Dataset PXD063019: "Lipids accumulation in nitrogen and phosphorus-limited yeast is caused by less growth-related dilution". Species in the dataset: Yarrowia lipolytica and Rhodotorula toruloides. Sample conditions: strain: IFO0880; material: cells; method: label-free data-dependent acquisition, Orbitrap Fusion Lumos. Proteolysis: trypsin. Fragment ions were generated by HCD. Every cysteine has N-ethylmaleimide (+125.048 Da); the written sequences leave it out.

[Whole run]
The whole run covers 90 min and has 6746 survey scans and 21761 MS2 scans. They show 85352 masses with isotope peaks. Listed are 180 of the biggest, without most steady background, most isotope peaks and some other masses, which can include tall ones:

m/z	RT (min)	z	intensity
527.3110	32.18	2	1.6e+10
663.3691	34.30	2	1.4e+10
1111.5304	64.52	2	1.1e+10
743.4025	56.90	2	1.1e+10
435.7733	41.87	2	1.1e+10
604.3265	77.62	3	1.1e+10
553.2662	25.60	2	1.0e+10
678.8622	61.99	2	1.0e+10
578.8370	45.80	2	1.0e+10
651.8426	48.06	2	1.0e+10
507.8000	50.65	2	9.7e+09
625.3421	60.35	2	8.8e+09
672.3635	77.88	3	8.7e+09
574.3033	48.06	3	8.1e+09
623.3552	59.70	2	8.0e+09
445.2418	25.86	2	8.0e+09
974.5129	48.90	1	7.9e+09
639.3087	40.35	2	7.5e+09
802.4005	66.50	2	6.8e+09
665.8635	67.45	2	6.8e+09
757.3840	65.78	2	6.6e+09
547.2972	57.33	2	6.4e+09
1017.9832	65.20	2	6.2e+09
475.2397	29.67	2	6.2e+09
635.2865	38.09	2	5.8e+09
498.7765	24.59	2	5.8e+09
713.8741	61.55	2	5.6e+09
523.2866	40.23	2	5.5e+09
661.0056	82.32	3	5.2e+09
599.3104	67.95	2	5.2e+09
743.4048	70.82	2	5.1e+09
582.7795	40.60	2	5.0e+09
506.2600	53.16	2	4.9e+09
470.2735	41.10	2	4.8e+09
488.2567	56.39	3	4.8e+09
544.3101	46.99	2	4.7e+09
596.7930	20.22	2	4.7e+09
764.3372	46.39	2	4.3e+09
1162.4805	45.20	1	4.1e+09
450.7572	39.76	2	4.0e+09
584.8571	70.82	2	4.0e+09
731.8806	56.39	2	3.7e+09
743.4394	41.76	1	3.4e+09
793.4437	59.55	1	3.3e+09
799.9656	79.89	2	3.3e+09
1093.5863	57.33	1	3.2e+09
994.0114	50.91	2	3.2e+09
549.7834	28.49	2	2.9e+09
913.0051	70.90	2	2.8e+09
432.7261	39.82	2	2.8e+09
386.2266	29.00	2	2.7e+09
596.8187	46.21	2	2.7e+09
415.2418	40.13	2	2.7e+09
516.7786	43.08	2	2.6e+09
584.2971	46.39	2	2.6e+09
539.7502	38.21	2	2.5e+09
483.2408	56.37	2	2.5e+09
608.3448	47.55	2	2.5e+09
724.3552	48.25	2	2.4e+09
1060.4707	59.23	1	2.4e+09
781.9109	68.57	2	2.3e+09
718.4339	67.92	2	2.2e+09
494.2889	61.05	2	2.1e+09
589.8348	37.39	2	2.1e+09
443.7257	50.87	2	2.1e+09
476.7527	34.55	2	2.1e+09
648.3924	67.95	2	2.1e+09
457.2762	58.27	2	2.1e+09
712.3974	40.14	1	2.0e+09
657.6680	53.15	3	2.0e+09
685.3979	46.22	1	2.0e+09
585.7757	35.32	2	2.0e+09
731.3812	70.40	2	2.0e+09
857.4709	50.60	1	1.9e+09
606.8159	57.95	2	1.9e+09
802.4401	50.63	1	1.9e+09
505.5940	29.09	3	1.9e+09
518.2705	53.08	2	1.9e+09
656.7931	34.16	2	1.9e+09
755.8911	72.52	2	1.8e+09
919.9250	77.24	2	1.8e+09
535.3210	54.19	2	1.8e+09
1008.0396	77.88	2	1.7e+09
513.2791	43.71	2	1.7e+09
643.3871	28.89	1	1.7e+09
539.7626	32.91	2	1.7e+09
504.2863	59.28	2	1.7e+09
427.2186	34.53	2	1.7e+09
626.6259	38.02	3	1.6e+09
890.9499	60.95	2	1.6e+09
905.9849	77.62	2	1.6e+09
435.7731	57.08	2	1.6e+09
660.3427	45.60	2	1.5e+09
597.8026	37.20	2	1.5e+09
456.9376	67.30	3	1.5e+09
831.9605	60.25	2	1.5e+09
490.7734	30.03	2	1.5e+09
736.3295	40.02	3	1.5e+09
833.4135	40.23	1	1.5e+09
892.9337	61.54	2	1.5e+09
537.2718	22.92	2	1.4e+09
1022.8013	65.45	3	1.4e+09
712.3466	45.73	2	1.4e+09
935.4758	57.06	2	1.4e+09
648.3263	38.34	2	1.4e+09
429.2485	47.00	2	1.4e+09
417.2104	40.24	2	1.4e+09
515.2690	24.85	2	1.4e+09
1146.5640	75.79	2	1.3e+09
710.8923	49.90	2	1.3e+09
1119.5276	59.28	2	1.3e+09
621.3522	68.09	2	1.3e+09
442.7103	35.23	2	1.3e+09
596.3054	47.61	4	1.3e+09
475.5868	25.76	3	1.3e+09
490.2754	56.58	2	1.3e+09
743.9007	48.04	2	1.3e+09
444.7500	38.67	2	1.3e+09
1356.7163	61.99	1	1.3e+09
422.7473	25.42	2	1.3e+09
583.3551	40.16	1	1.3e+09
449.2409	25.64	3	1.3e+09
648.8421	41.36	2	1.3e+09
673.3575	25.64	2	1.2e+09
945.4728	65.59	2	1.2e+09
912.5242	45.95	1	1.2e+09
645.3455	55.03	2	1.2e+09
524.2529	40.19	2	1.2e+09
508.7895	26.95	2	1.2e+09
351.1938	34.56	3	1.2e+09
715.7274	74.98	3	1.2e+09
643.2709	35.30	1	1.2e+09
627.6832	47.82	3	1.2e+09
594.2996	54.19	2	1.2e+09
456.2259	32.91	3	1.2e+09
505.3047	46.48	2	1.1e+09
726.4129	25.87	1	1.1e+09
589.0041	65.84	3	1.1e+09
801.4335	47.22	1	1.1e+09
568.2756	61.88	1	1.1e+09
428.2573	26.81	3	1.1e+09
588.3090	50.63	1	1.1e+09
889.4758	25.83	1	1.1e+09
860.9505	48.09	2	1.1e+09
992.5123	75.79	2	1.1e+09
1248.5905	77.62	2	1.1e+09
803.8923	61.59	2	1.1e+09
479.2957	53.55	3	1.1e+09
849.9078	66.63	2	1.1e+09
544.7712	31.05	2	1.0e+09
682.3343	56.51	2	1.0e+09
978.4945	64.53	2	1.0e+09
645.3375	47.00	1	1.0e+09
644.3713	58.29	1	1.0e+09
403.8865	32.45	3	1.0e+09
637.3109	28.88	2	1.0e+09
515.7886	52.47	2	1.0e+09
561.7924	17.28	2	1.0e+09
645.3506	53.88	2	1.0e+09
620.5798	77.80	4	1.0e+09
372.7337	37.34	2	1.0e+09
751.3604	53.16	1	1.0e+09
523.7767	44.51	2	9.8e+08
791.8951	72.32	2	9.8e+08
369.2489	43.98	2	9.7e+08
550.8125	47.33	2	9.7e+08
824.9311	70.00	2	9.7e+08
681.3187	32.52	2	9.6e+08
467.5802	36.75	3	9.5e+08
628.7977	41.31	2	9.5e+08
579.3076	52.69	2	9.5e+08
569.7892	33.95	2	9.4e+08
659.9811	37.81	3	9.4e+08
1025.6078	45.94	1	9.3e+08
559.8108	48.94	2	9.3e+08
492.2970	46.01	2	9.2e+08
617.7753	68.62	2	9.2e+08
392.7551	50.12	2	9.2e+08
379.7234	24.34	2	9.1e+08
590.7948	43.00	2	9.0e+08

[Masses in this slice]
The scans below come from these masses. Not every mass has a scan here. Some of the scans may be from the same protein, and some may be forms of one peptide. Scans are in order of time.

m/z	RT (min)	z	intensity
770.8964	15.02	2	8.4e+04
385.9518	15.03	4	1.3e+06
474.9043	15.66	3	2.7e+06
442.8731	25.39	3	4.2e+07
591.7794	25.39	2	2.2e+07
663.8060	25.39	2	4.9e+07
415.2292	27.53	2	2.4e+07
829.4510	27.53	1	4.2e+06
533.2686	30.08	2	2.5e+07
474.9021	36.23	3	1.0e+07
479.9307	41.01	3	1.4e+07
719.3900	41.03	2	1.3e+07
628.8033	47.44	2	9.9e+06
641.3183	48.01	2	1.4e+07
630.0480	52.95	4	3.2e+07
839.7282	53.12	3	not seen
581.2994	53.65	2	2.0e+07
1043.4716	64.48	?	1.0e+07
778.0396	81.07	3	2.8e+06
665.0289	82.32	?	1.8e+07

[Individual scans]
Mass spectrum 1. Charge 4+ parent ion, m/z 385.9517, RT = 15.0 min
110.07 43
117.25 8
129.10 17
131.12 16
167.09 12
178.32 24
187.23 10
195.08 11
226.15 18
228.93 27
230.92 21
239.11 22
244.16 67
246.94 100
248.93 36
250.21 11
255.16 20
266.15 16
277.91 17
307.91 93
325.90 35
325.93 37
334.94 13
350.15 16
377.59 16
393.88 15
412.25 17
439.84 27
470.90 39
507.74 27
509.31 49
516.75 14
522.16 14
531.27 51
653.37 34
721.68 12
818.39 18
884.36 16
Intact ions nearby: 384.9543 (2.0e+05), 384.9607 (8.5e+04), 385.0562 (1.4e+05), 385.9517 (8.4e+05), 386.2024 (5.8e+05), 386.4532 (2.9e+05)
Assignments: 244.16 [y2+ +PK], 412.25 [y4+ +PA], 509.31 [y5+ +P], 255.16 [y5++], 653.37 [y7+ +GS], 531.27 [y11++], 516.75 [b10++], 129.10 [y1-H2O+], 507.74 [b10-H2O++], 266.15 [int(PPA)], 110.07 [immonium H]
Suggested sequence: LQTHPSSHGSPPAPK
Probability correct: 0.90
Next best: nothing close

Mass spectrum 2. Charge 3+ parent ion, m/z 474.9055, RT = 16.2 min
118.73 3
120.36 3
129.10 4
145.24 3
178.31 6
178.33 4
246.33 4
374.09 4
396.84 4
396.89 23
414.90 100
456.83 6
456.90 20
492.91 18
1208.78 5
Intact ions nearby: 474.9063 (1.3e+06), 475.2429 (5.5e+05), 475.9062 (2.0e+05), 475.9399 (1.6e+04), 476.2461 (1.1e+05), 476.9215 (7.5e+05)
Assignments: none
Suggested sequence: not identified

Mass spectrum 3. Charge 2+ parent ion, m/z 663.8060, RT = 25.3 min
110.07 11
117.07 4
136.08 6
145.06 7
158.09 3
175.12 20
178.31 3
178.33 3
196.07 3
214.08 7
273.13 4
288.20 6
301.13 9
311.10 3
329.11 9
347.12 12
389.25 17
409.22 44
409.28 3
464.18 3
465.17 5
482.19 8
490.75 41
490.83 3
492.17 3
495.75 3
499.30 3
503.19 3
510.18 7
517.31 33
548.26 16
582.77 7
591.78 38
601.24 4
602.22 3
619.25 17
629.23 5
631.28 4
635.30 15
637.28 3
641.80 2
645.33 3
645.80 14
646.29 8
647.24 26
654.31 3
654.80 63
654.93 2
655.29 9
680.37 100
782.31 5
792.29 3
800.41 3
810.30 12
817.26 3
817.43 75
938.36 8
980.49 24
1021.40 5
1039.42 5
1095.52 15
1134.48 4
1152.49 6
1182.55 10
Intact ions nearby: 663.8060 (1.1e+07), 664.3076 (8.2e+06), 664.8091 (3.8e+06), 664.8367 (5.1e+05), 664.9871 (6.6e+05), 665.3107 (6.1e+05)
Assignments: 175.12 [y1+ +R], 288.20 [y2+ +L], 389.25 [y3+ +T], 517.31 [y4+ +Q], 680.37 [y5+ +Y], 817.43 [y6+ +H], 409.22 [y6++], 980.49 [y7+ +Y], 490.75 [y7++], 1095.52 [y8+ +D], 548.26 [y8++], 1182.55 [y9+ +S], 591.78 [y9++], 635.30 [y10++ +S], 145.06 [b2+ +GS], 347.12 [b4+ +SD], 510.18 [b5+ +Y], 647.24 [b6+ +H], 810.30 [b7+ +Y], 938.36 [b8+ +Q], 1039.42 [b9+ +T], 1152.49 [b10+ +L], 158.09 [y1-NH3+], 499.30 [y4-H2O+], 800.41 [y6-NH3+], 582.77 [y9-H2O++], 214.08 [b3-H2O+], 329.11 [b4-H2O+], 492.17 [b5-H2O+], 629.23 [b6-H2O+], 792.29 [b7-H2O+], 1021.40 [b9-H2O+], 1134.48 [b10-H2O+], 117.07 [a2+], 482.19 [a5+], 619.25 [a6+], 782.31 [a7+], 654.80 [p-H2O++], 655.29 [p-NH3++], 273.13 [int(YH-CO)], 301.13 [int(YH)], 503.19 [int(SDYH)], 110.07 [immonium H], 136.08 [immonium Y]
Suggested sequence: GSSDYHYQTLR
Probability correct: 0.99
Next best: nothing close

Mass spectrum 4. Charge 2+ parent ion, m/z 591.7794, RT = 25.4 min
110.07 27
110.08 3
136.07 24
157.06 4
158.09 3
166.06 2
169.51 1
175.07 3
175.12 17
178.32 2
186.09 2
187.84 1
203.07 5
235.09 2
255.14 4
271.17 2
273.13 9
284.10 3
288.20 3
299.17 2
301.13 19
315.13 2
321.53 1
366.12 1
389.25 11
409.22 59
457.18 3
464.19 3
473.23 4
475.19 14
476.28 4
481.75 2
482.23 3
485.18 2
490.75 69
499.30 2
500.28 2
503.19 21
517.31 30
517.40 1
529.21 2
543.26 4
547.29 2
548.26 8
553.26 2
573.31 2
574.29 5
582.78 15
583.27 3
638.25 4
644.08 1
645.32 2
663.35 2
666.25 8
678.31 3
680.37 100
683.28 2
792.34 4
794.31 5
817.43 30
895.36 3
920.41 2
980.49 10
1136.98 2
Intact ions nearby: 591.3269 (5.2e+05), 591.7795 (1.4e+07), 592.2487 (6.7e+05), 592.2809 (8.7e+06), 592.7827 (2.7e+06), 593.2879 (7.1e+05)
Compared with scan 3, the neutral mass is about 144.05 Da lighter. The two peak together, so the shorter may have broken off the longer in the ion source. Recurring here: that scan's y3+, y4+, y5+, y6+, y6++, y7+, y7++ and y8++. Moved by the same mass: scan 3's b4+ to 203.07 (b2+ here), b6+ to 503.19 (b4+ here), b7+ to 666.25 (b5+ here), b8+ to 794.31 (b6+ here), b9+ to 895.36 (b7+ here).
Assignments: 175.12 [y1+ +R], 288.20 [y2+ +L], 389.25 [y3+ +T], 517.31 [y4+ +Q], 680.37 [y5+ +Y], 817.43 [y6+ +H], 409.22 [y6++], 980.49 [y7+ +Y], 490.75 [y7++], 548.26 [y8++ +D], 203.07 [b2+ +SD], 503.19 [b4+ +YH], 666.25 [b5+ +Y], 794.31 [b6+ +Q], 895.36 [b7+ +T], 158.09 [y1-NH3+], 271.17 [y2-NH3+], 499.30 [y4-H2O+], 500.28 [y4-NH3+], 481.75 [y7-H2O++], 482.23 [y7-NH3++], 485.18 [b4-H2O+], 175.07 [a2+], 475.19 [a4+], 638.25 [a5+], 582.78 [p-H2O++], 583.27 [p-NH3++], 273.13 [int(YH-CO)], 301.13 [int(YH)], 464.19 [int(YHY)], 110.07 [immonium H], 136.07 [immonium Y]
Suggested sequence: SDYHYQTLR
Probability correct: 0.99
Next best: nothing close

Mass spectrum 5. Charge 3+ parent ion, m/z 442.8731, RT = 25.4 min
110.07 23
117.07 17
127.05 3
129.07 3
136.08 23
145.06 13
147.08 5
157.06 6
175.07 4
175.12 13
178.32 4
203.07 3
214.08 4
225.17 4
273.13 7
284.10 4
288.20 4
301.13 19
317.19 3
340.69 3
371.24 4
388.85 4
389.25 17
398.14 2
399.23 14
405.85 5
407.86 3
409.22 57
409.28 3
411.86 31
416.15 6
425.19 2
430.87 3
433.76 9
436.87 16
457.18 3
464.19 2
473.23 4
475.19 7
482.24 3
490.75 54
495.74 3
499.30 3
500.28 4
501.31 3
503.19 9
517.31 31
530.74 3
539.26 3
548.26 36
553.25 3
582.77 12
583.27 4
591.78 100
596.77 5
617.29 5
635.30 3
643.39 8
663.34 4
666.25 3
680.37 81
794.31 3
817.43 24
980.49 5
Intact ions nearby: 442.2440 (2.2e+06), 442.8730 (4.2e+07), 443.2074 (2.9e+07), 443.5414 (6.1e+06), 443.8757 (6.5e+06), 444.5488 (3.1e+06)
Same neutral mass as scan 3, at another charge and at about the same time. Recurring here: that scan's y5+, y6+, y6++, y7+, y7++, y8++, y9++ and y10++.
Assignments: 175.12 [y1+ +R], 288.20 [y2+ +L], 389.25 [y3+ +T], 517.31 [y4+ +Q], 680.37 [y5+ +Y], 340.69 [y5++], 817.43 [y6+ +H], 409.22 [y6++], 980.49 [y7+ +Y], 490.75 [y7++], 548.26 [y8++ +D], 591.78 [y9++ +S], 635.30 [y10++ +S], 145.06 [b2+ +GS], 371.24 [y3-H2O+], 499.30 [y4-H2O+], 500.28 [y4-NH3+], 663.34 [y5-NH3+], 482.24 [y7-NH3++], 539.26 [y8-H2O++], 582.77 [y9-H2O++], 583.27 [y9-NH3++], 127.05 [b2-H2O+], 214.08 [b3-H2O+], 117.07 [a2+], 436.87 [p-H2O+++], 147.08 [int(SS-CO)], 157.06 [int(SS-H2O)], 175.07 [int(SS)], 203.07 [int(SD)], 273.13 [int(YH-CO)], 301.13 [int(YH)], 416.15 [int(DYH)], 503.19 [int(SDYH)], 110.07 [immonium H], 136.08 [immonium Y]
Suggested sequence: GSSDYHYQTLR
Probability correct: 0.99
Next best: nothing close

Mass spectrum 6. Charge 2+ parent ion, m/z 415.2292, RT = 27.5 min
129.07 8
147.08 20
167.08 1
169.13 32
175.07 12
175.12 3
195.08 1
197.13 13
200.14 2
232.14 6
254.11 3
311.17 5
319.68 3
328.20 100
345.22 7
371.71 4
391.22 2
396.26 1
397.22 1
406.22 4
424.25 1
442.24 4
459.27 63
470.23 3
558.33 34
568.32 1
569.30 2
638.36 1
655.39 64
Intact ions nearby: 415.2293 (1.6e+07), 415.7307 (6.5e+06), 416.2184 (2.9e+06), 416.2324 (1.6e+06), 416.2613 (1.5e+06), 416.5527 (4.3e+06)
Assignments: 175.12 [y1+ +R], 232.14 [y2+ +G], 345.22 [y3+ +I], 459.27 [y4+ +N], 558.33 [y5+ +V], 655.39 [y6+ +P], 328.20 [y6++], 371.71 [y7++ +S], 175.07 [b2+ +SS], 442.24 [y4-NH3+], 638.36 [y6-NH3+], 319.68 [y6-NH3++], 254.11 [b3-H2O+], 147.08 [a2+], 406.22 [p-H2O++], 169.13 [int(PV-CO)], 197.13 [int(PV)], 311.17 [int(PVN)]
Suggested sequence: SSPVNIGR
Probability correct: 0.99
Next best: nothing close

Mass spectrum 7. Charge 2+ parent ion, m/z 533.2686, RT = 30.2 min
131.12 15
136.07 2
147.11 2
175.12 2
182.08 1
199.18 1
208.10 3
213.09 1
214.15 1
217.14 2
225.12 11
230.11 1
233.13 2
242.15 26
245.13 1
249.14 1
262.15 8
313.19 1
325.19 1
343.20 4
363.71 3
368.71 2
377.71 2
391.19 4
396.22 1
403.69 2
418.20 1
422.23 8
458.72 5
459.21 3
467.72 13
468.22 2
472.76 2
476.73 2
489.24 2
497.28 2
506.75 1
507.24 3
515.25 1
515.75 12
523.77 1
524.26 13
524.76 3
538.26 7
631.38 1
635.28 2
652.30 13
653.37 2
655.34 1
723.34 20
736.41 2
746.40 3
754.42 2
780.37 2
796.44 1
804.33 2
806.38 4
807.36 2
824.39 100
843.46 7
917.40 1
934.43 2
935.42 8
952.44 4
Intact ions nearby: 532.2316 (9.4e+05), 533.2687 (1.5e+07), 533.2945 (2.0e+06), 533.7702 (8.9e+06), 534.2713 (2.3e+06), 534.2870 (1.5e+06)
Assignments: 175.12 [y1+ +R], 262.15 [y2+ +S], 391.19 [y3+ +E], 538.26 [y4+ +F], 652.30 [y5+ +N], 723.34 [y6+ +A], 824.39 [y7+ +T], 952.44 [y8+ +Q], 476.73 [y8++], 242.15 [b2+ +LQ], 343.20 [b3+ +T], 635.28 [y5-NH3+], 806.38 [y7-H2O+], 807.36 [y7-NH3+], 403.69 [y7-H2O++], 934.43 [y8-H2O+], 935.42 [y8-NH3+], 467.72 [y8-H2O++], 468.22 [y8-NH3++], 225.12 [b2-NH3+], 325.19 [b3-H2O+], 396.22 [b4-H2O+], 214.15 [a2+], 524.26 [p-H2O++], 524.76 [p-NH3++], 230.11 [int(QT)]
Suggested sequence: LQTANFESR
Probability correct: 0.99
Next best: nothing close

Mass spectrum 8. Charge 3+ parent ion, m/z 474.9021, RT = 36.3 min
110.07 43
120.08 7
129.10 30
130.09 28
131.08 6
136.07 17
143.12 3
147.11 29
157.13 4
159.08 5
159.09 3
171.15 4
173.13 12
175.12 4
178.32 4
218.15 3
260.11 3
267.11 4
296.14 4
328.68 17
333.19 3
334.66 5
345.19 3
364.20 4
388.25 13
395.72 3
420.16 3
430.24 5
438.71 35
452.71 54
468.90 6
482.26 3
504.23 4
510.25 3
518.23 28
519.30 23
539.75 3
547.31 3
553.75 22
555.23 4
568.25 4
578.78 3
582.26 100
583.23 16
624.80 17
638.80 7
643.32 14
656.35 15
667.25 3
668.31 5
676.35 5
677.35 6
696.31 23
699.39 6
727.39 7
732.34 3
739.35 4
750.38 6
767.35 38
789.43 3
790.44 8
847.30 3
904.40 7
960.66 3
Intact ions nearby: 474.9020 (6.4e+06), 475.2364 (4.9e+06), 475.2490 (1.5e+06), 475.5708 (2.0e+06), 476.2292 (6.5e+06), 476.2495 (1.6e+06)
Assignments: none
Suggested sequence: unidentified

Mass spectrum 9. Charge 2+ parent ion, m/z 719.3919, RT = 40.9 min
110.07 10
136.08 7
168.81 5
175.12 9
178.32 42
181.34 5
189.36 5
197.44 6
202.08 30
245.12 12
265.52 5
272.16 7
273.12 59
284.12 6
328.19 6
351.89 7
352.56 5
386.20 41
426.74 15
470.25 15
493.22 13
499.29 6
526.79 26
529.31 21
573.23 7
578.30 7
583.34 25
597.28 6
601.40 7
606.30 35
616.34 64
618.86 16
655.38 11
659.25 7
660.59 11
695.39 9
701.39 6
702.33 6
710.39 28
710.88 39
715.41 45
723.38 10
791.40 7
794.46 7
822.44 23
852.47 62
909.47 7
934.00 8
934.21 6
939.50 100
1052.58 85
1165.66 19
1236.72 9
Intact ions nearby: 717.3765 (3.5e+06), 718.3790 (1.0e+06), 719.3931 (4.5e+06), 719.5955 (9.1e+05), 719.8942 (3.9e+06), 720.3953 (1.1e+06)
Assignments: 175.12 [y1+ +R], 529.31 [y5+], 616.34 [y6+ +S], 715.41 [y7+ +V], 852.47 [y8+ +H], 426.74 [y8++], 939.50 [y9+ +S], 470.25 [y9++], 1052.58 [y10+ +L], 526.79 [y10++], 1165.66 [y11+ +I], 583.34 [y11++], 618.86 [y12++ +A], 202.08 [b2+ +NS], 273.12 [b3+ +A], 386.20 [b4+ +I], 499.29 [b5+ +L], 723.38 [b7+ +SH], 822.44 [b8+ +V], 909.47 [b9+ +S], 245.12 [a3+], 695.39 [a7+], 710.39 [p-H2O++], 710.88 [p-NH3++], 272.16 [int(SAI)], 110.07 [immonium H]
Suggested sequence: NSAILSHVSPSVAR
Probability correct: 0.99
Next best: nothing close

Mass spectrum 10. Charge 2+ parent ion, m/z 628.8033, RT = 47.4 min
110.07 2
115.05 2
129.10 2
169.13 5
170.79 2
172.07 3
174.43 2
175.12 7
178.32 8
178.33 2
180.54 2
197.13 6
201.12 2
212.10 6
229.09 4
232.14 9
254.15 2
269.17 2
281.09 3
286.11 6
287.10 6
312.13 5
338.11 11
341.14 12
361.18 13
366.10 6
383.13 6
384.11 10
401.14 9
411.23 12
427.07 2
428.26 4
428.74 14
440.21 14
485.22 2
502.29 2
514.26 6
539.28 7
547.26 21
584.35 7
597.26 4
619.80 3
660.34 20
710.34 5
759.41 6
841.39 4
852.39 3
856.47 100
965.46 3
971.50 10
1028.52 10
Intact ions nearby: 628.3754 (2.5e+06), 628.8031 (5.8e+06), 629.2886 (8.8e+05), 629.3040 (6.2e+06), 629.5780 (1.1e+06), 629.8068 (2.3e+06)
Assignments: 175.12 [y1+ +R], 232.14 [y2+ +G], 361.18 [y3+ +E], 547.26 [y4+ +W], 660.34 [y5+ +L], 759.41 [y6+ +V], 856.47 [y7+ +P], 428.74 [y7++], 971.50 [y8+ +D], 1028.52 [y9+ +G], 115.05 [b2+ +GG], 229.09 [b3+ +N], 286.11 [b4+ +G], 401.14 [b5+ +D], 597.26 [b7+ +PV], 710.34 [b8+ +L], 383.13 [b5-H2O+], 384.11 [b5-NH3+], 619.80 [p-H2O++], 169.13 [int(PV-CO)], 172.07 [int(GN)], 197.13 [int(PV)], 287.10 [int(NGD)]
Suggested sequence: GGNGDPVLWEGR
Probability correct: 0.99
Next best: nothing close

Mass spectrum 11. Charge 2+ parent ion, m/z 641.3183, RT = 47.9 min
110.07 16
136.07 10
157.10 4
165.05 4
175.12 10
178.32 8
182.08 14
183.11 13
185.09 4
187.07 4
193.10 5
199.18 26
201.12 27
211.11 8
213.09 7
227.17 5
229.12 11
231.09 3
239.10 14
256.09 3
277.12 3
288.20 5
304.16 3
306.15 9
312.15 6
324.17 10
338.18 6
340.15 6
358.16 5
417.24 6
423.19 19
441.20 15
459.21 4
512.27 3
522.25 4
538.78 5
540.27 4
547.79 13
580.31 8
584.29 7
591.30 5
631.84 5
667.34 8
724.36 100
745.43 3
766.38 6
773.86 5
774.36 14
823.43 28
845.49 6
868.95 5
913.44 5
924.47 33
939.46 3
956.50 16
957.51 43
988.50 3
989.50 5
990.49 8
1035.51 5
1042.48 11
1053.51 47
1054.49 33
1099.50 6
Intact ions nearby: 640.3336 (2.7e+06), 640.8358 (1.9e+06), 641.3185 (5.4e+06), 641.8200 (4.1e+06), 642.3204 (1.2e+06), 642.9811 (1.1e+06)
Assignments: 175.12 [y1+ +R], 304.16 [y2+ +E], 417.24 [y3+ +L], 580.31 [y4+ +Y], 667.34 [y5+ +S], 724.36 [y6+ +G], 823.43 [y7+ +V], 924.47 [y8+ +T], 1053.51 [y9+ +E], 229.12 [b2+ +EV], 358.16 [b3+ +E], 459.21 [b4+ +T], 1035.51 [y9-H2O+], 211.11 [b2-H2O+], 340.15 [b3-H2O+], 441.20 [b4-H2O+], 540.27 [b5-H2O+], 201.12 [a2+], 157.10 [int(VG)], 213.09 [int(ET-H2O)], 231.09 [int(ET)], 136.07 [immonium Y]
Suggested sequence: EVETVGSYLER
Probability correct: 0.99
Next best: nothing close

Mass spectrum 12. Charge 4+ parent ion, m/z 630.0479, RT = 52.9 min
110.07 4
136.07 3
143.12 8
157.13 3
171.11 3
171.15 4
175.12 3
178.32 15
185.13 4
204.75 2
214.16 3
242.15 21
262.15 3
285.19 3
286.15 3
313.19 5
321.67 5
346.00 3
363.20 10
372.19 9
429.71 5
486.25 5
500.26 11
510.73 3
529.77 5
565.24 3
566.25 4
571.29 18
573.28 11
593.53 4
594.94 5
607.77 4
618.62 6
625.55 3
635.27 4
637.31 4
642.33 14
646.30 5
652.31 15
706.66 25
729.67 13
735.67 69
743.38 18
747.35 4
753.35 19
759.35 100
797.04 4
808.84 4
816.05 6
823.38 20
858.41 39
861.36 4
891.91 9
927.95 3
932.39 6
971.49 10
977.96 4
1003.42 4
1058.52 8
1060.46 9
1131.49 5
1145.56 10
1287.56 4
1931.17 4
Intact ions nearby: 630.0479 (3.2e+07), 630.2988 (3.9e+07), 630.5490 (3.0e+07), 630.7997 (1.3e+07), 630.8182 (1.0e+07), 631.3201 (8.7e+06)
Assignments: 175.12 [y1+ +R], 262.15 [y2+ +S], 363.20 [y3+ +T], 500.26 [y4+ +H], 571.29 [y5+ +A], 286.15 [y5++], 642.33 [y6+ +A], 321.67 [y6++], 743.38 [y7+ +T], 372.19 [y7++], 858.41 [y8+ +D], 429.71 [y8++], 971.49 [y9+ +L], 486.25 [y9++], 529.77 [y10++ +S], 1145.56 [y11+ +S], 573.28 [y11++], 637.31 [y12++ +Q], 823.38 [y15++ +WDA], 891.91 [y16++ +H], 594.94 [y16+++], 618.62 [y17+++ +A], 977.96 [y18++ +T], 652.31 [y18+++], 706.66 [y19+++ +Y], 735.67 [y20+++ +S], 759.35 [y21+++ +A], 797.04 [y22+++ +I], 816.05 [y23+++ +G], 242.15 [b3+ +AGI], 313.19 [b4+ +A], 1058.52 [b10+], 214.16 [a3+], 285.19 [a4+], 625.55 [p-H2O++++], 143.12 [int(GI-CO)], 157.13 [int(IA-CO)], 171.11 [int(GI)], 185.13 [int(IA)], 110.07 [immonium H], 136.07 [immonium Y]
Suggested sequence: AGIASYTAHWDAQSSLDTAAHTSR
Probability correct: 0.99
Next best: nothing close

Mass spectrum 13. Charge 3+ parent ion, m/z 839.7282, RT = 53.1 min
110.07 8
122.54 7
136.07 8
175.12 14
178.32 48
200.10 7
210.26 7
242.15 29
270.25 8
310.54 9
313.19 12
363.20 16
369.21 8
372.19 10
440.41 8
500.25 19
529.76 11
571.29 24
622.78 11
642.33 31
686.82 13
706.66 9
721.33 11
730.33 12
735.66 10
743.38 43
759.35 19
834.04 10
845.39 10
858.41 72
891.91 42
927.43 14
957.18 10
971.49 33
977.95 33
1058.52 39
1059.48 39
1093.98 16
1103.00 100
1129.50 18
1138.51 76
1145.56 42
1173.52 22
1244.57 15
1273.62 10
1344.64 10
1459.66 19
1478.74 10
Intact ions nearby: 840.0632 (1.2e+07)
The same neutral mass as scan 12, in a different charge state and at about the same time. Shared peaks include that scan's y7+, y7++, y8+, y9+, y11+, y16++, y18++ and y21+++.
Assignments: 175.12 [y1+ +R], 363.20 [y3+ +TS], 500.25 [y4+ +H], 571.29 [y5+ +A], 642.33 [y6+ +A], 743.38 [y7+ +T], 372.19 [y7++], 858.41 [y8+ +D], 971.49 [y9+ +L], 1145.56 [y11+ +SS], 1273.62 [y12+ +Q], 1344.64 [y13+ +A], 891.91 [y16++ +HWD], 927.43 [y17++ +A], 977.95 [y18++ +T], 1059.48 [y19++ +Y], 1103.00 [y20++ +S], 1138.51 [y21++ +A], 759.35 [y21+++], 242.15 [b3+ +AGI], 313.19 [b4+ +A], 1058.52 [b10+], 529.76 [b10++], 1173.52 [b11+ +D], 1244.57 [b12+ +A], 622.78 [b12++], 686.82 [b13++ +Q], 1459.66 [b14+ +S], 730.33 [b14++], 1093.98 [y20-H2O++], 1129.50 [y21-H2O++], 721.33 [b14-H2O++], 834.04 [p-NH3+++], 110.07 [immonium H], 136.07 [immonium Y]
Suggested sequence: AGIASYTAHWDAQSSLDTAAHTSR
Probability correct: 0.99
Next best: nothing close

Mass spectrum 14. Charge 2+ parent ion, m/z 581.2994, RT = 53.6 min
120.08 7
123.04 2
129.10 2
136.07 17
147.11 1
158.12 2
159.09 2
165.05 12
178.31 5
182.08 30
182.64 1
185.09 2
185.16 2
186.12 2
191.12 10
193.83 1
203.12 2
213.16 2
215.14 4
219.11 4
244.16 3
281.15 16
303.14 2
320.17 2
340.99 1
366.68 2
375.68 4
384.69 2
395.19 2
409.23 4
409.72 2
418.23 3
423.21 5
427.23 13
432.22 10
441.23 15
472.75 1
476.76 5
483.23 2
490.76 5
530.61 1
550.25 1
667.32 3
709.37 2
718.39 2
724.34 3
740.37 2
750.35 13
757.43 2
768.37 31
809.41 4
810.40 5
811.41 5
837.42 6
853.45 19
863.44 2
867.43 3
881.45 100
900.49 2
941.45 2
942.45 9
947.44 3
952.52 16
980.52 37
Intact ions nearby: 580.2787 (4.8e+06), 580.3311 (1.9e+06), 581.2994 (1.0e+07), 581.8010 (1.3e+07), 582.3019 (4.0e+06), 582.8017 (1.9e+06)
Assignments: 182.08 [y1+ +Y], 281.15 [y2+ +V], 320.17 [b2+ +YR], 483.23 [b3+ +Y], 667.32 [b5+ +PS], 768.37 [b6+ +T], 384.69 [b6++], 881.45 [b7+ +L], 441.23 [b7++], 980.52 [b8+ +V], 490.76 [b8++], 303.14 [b2-NH3+], 750.35 [b6-H2O+], 375.68 [b6-H2O++], 863.44 [b7-H2O+], 432.22 [b7-H2O++], 740.37 [a6+], 853.45 [a7+], 952.52 [a8+], 185.09 [int(PS)], 185.16 [int(LV-CO)], 213.16 [int(LV)], 215.14 [int(TL)], 136.07 [immonium Y]
Suggested sequence: YRYPSTLVY
Probability correct: 0.99
Next best: nothing close

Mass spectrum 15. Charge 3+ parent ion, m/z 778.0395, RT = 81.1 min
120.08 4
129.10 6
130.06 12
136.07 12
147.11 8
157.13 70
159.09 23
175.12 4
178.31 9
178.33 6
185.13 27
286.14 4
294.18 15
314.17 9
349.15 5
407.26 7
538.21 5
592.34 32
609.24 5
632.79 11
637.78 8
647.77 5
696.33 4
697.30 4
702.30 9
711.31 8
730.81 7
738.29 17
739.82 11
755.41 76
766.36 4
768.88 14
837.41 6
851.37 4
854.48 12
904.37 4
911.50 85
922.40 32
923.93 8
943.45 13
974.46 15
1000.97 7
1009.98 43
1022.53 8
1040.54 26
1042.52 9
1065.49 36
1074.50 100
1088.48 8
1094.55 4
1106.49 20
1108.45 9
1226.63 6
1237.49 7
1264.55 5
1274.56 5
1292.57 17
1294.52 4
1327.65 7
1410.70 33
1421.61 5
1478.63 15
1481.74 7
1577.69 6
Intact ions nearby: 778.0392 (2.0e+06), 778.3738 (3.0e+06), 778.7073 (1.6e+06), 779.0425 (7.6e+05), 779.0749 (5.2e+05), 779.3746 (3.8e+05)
Assignments: 147.11 [y1+ +K], 294.18 [y2+ +F], 407.26 [y3+ +I], 592.34 [y5+ +GQ], 755.41 [y6+ +Y], 854.48 [y7+ +V], 911.50 [y8+ +G], 1040.54 [y9+ +E], 1226.63 [y10+ +W], 1410.70 [y12+ +PS], 1481.74 [y13+ +A], 923.93 [y15++ +CH], 974.46 [y16++ +T], 1009.98 [y17++ +A], 1074.50 [y18++ +E], 185.13 [b2+ +AI], 314.17 [b3+ +E], 851.37 [b7+], 922.40 [b8+ +A], 1106.49 [b10+ +PS], 1292.57 [b11+ +W], 1421.61 [b12+ +E], 711.31 [b12++], 1478.63 [b13+ +G], 739.82 [b13++], 1577.69 [b14+ +V], 129.10 [y1-H2O+], 1022.53 [y9-H2O+], 1000.97 [y17-H2O++], 1065.49 [y18-H2O++], 1088.48 [b10-H2O+], 1274.56 [b11-H2O+], 637.78 [b11-H2O++], 702.30 [b12-H2O++], 730.81 [b13-H2O++], 157.13 [a2+], 286.14 [int(EGV)], 349.15 [int(YGQ)], 538.21 [int(ATCH)], 120.08 [immonium F], 136.07 [immonium Y], 159.09 [immonium W]
Suggested sequence: AIEATCHAPSWEGVYGQIFK
Probability correct: 0.99
Next best: nothing close

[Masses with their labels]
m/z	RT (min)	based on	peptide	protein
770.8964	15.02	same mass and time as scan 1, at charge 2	LQTHPSSHGSPPAPK	BY PROTMAP: gi|472583726|gb|EMS21350.1| mitochondrial carrier protein, family 25 [Rhodosporidium toruloides NP11] gi|647403222|emb|CDR49364.1| RHTO0S26e00254g1_1 [Rhodosporidium toruloides] (A0A0K3CC76)
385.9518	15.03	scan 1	LQTHPSSHGSPPAPK	BY PROTMAP: gi|472583726|gb|EMS21350.1| mitochondrial carrier protein, family 25 [Rhodosporidium toruloides NP11] gi|647403222|emb|CDR49364.1| RHTO0S26e00254g1_1 [Rhodosporidium toruloides] (A0A0K3CC76)
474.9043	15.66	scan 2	not assigned	-
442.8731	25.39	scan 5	GSSDYHYQTLR	poly(A)-specific ribonuclease (A0A511KFN5)
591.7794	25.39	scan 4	SDYHYQTLR	poly(A)-specific ribonuclease (A0A511KFN5)
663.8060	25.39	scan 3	GSSDYHYQTLR	poly(A)-specific ribonuclease (A0A511KFN5)
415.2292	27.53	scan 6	SSPVNIGR	BY PROTMAP: gi|472583726|gb|EMS21350.1| mitochondrial carrier protein, family 25 [Rhodosporidium toruloides NP11] gi|647403222|emb|CDR49364.1| RHTO0S26e00254g1_1 [Rhodosporidium toruloides] (A0A0K3CC76)
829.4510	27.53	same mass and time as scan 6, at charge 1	SSPVNIGR	BY PROTMAP: gi|472583726|gb|EMS21350.1| mitochondrial carrier protein, family 25 [Rhodosporidium toruloides NP11] gi|647403222|emb|CDR49364.1| RHTO0S26e00254g1_1 [Rhodosporidium toruloides] (A0A0K3CC76)
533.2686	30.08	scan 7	LQTANFESR	BY PROTMAP: gi|472583726|gb|EMS21350.1| mitochondrial carrier protein, family 25 [Rhodosporidium toruloides NP11] gi|647403222|emb|CDR49364.1| RHTO0S26e00254g1_1 [Rhodosporidium toruloides] (A0A0K3CC76)
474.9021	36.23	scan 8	not assigned	-
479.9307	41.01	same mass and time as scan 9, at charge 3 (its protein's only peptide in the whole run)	NSAILSHVSPSVAR	Uncharacterized protein (A0A0K3CTZ1) (rests on one peptide)
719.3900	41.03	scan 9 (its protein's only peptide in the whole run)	NSAILSHVSPSVAR	Uncharacterized protein (A0A0K3CTZ1) (rests on one peptide)
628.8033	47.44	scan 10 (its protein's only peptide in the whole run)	GGNGDPVLWEGR	S1/P1 nuclease (A0A0K3CL07) (rests on one peptide)
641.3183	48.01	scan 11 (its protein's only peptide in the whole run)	EVETVGSYLER	Uncharacterized protein (A0A2S9ZZ54) (rests on one peptide)
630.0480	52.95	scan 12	AGIASYTAHWDAQSSLDTAAHTSR	BY PROTMAP: gi|472585002|gb|EMS22577.1| sterol 24-C-methyltransferase [Rhodosporidium toruloides NP11] gi|647400861|emb|CDR46685.1| RHTO0S13e00188g1_1 [Rhodosporidium toruloides] (A0A0K3C8B6)
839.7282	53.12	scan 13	AGIASYTAHWDAQSSLDTAAHTSR	BY PROTMAP: gi|472585002|gb|EMS22577.1| sterol 24-C-methyltransferase [Rhodosporidium toruloides NP11] gi|647400861|emb|CDR46685.1| RHTO0S13e00188g1_1 [Rhodosporidium toruloides] (A0A0K3C8B6)
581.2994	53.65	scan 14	YRYPSTLVY	BY PROTMAP: gi|472583726|gb|EMS21350.1| mitochondrial carrier protein, family 25 [Rhodosporidium toruloides NP11] gi|647403222|emb|CDR49364.1| RHTO0S26e00254g1_1 [Rhodosporidium toruloides] (A0A0K3CC76)
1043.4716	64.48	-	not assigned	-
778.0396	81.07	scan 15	AIEATCHAPSWEGVYGQIFK	BY PROTMAP: gi|472585002|gb|EMS22577.1| sterol 24-C-methyltransferase [Rhodosporidium toruloides NP11] gi|647400861|emb|CDR46685.1| RHTO0S13e00188g1_1 [Rhodosporidium toruloides] (A0A0K3C8B6)
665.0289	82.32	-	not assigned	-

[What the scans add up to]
- Scans 1, 6, 7 and 14: 4 peptides of BY PROTMAP: gi|472583726|gb|EMS21350.1| mitochondrial carrier protein, family 25 [Rhodosporidium toruloides NP11] gi|647403222|emb|CDR49364.1| RHTO0S26e00254g1_1 [Rhodosporidium toruloides] (FGENESH: predicted gene_4.140, A0A0K3CC76). These scans cover residues 60-74, 393-401, 404-411 and 475-483 of its 561 residues.
- Scans 3, 4 and 5: 2 peptides of poly(A)-specific ribonuclease (Rt10032_c07g3189, A0A511KFN5). These scans cover residues 49-59 of its 311 residues.
- Scans 12, 13 and 15: 2 peptides of BY PROTMAP: gi|472585002|gb|EMS22577.1| sterol 24-C-methyltransferase [Rhodosporidium toruloides NP11] gi|647400861|emb|CDR46685.1| RHTO0S13e00188g1_1 [Rhodosporidium toruloides] (FGENESH: predicted gene_3.271, A0A0K3C8B6). These scans cover residues 23-46 and 180-199 of its 358 residues.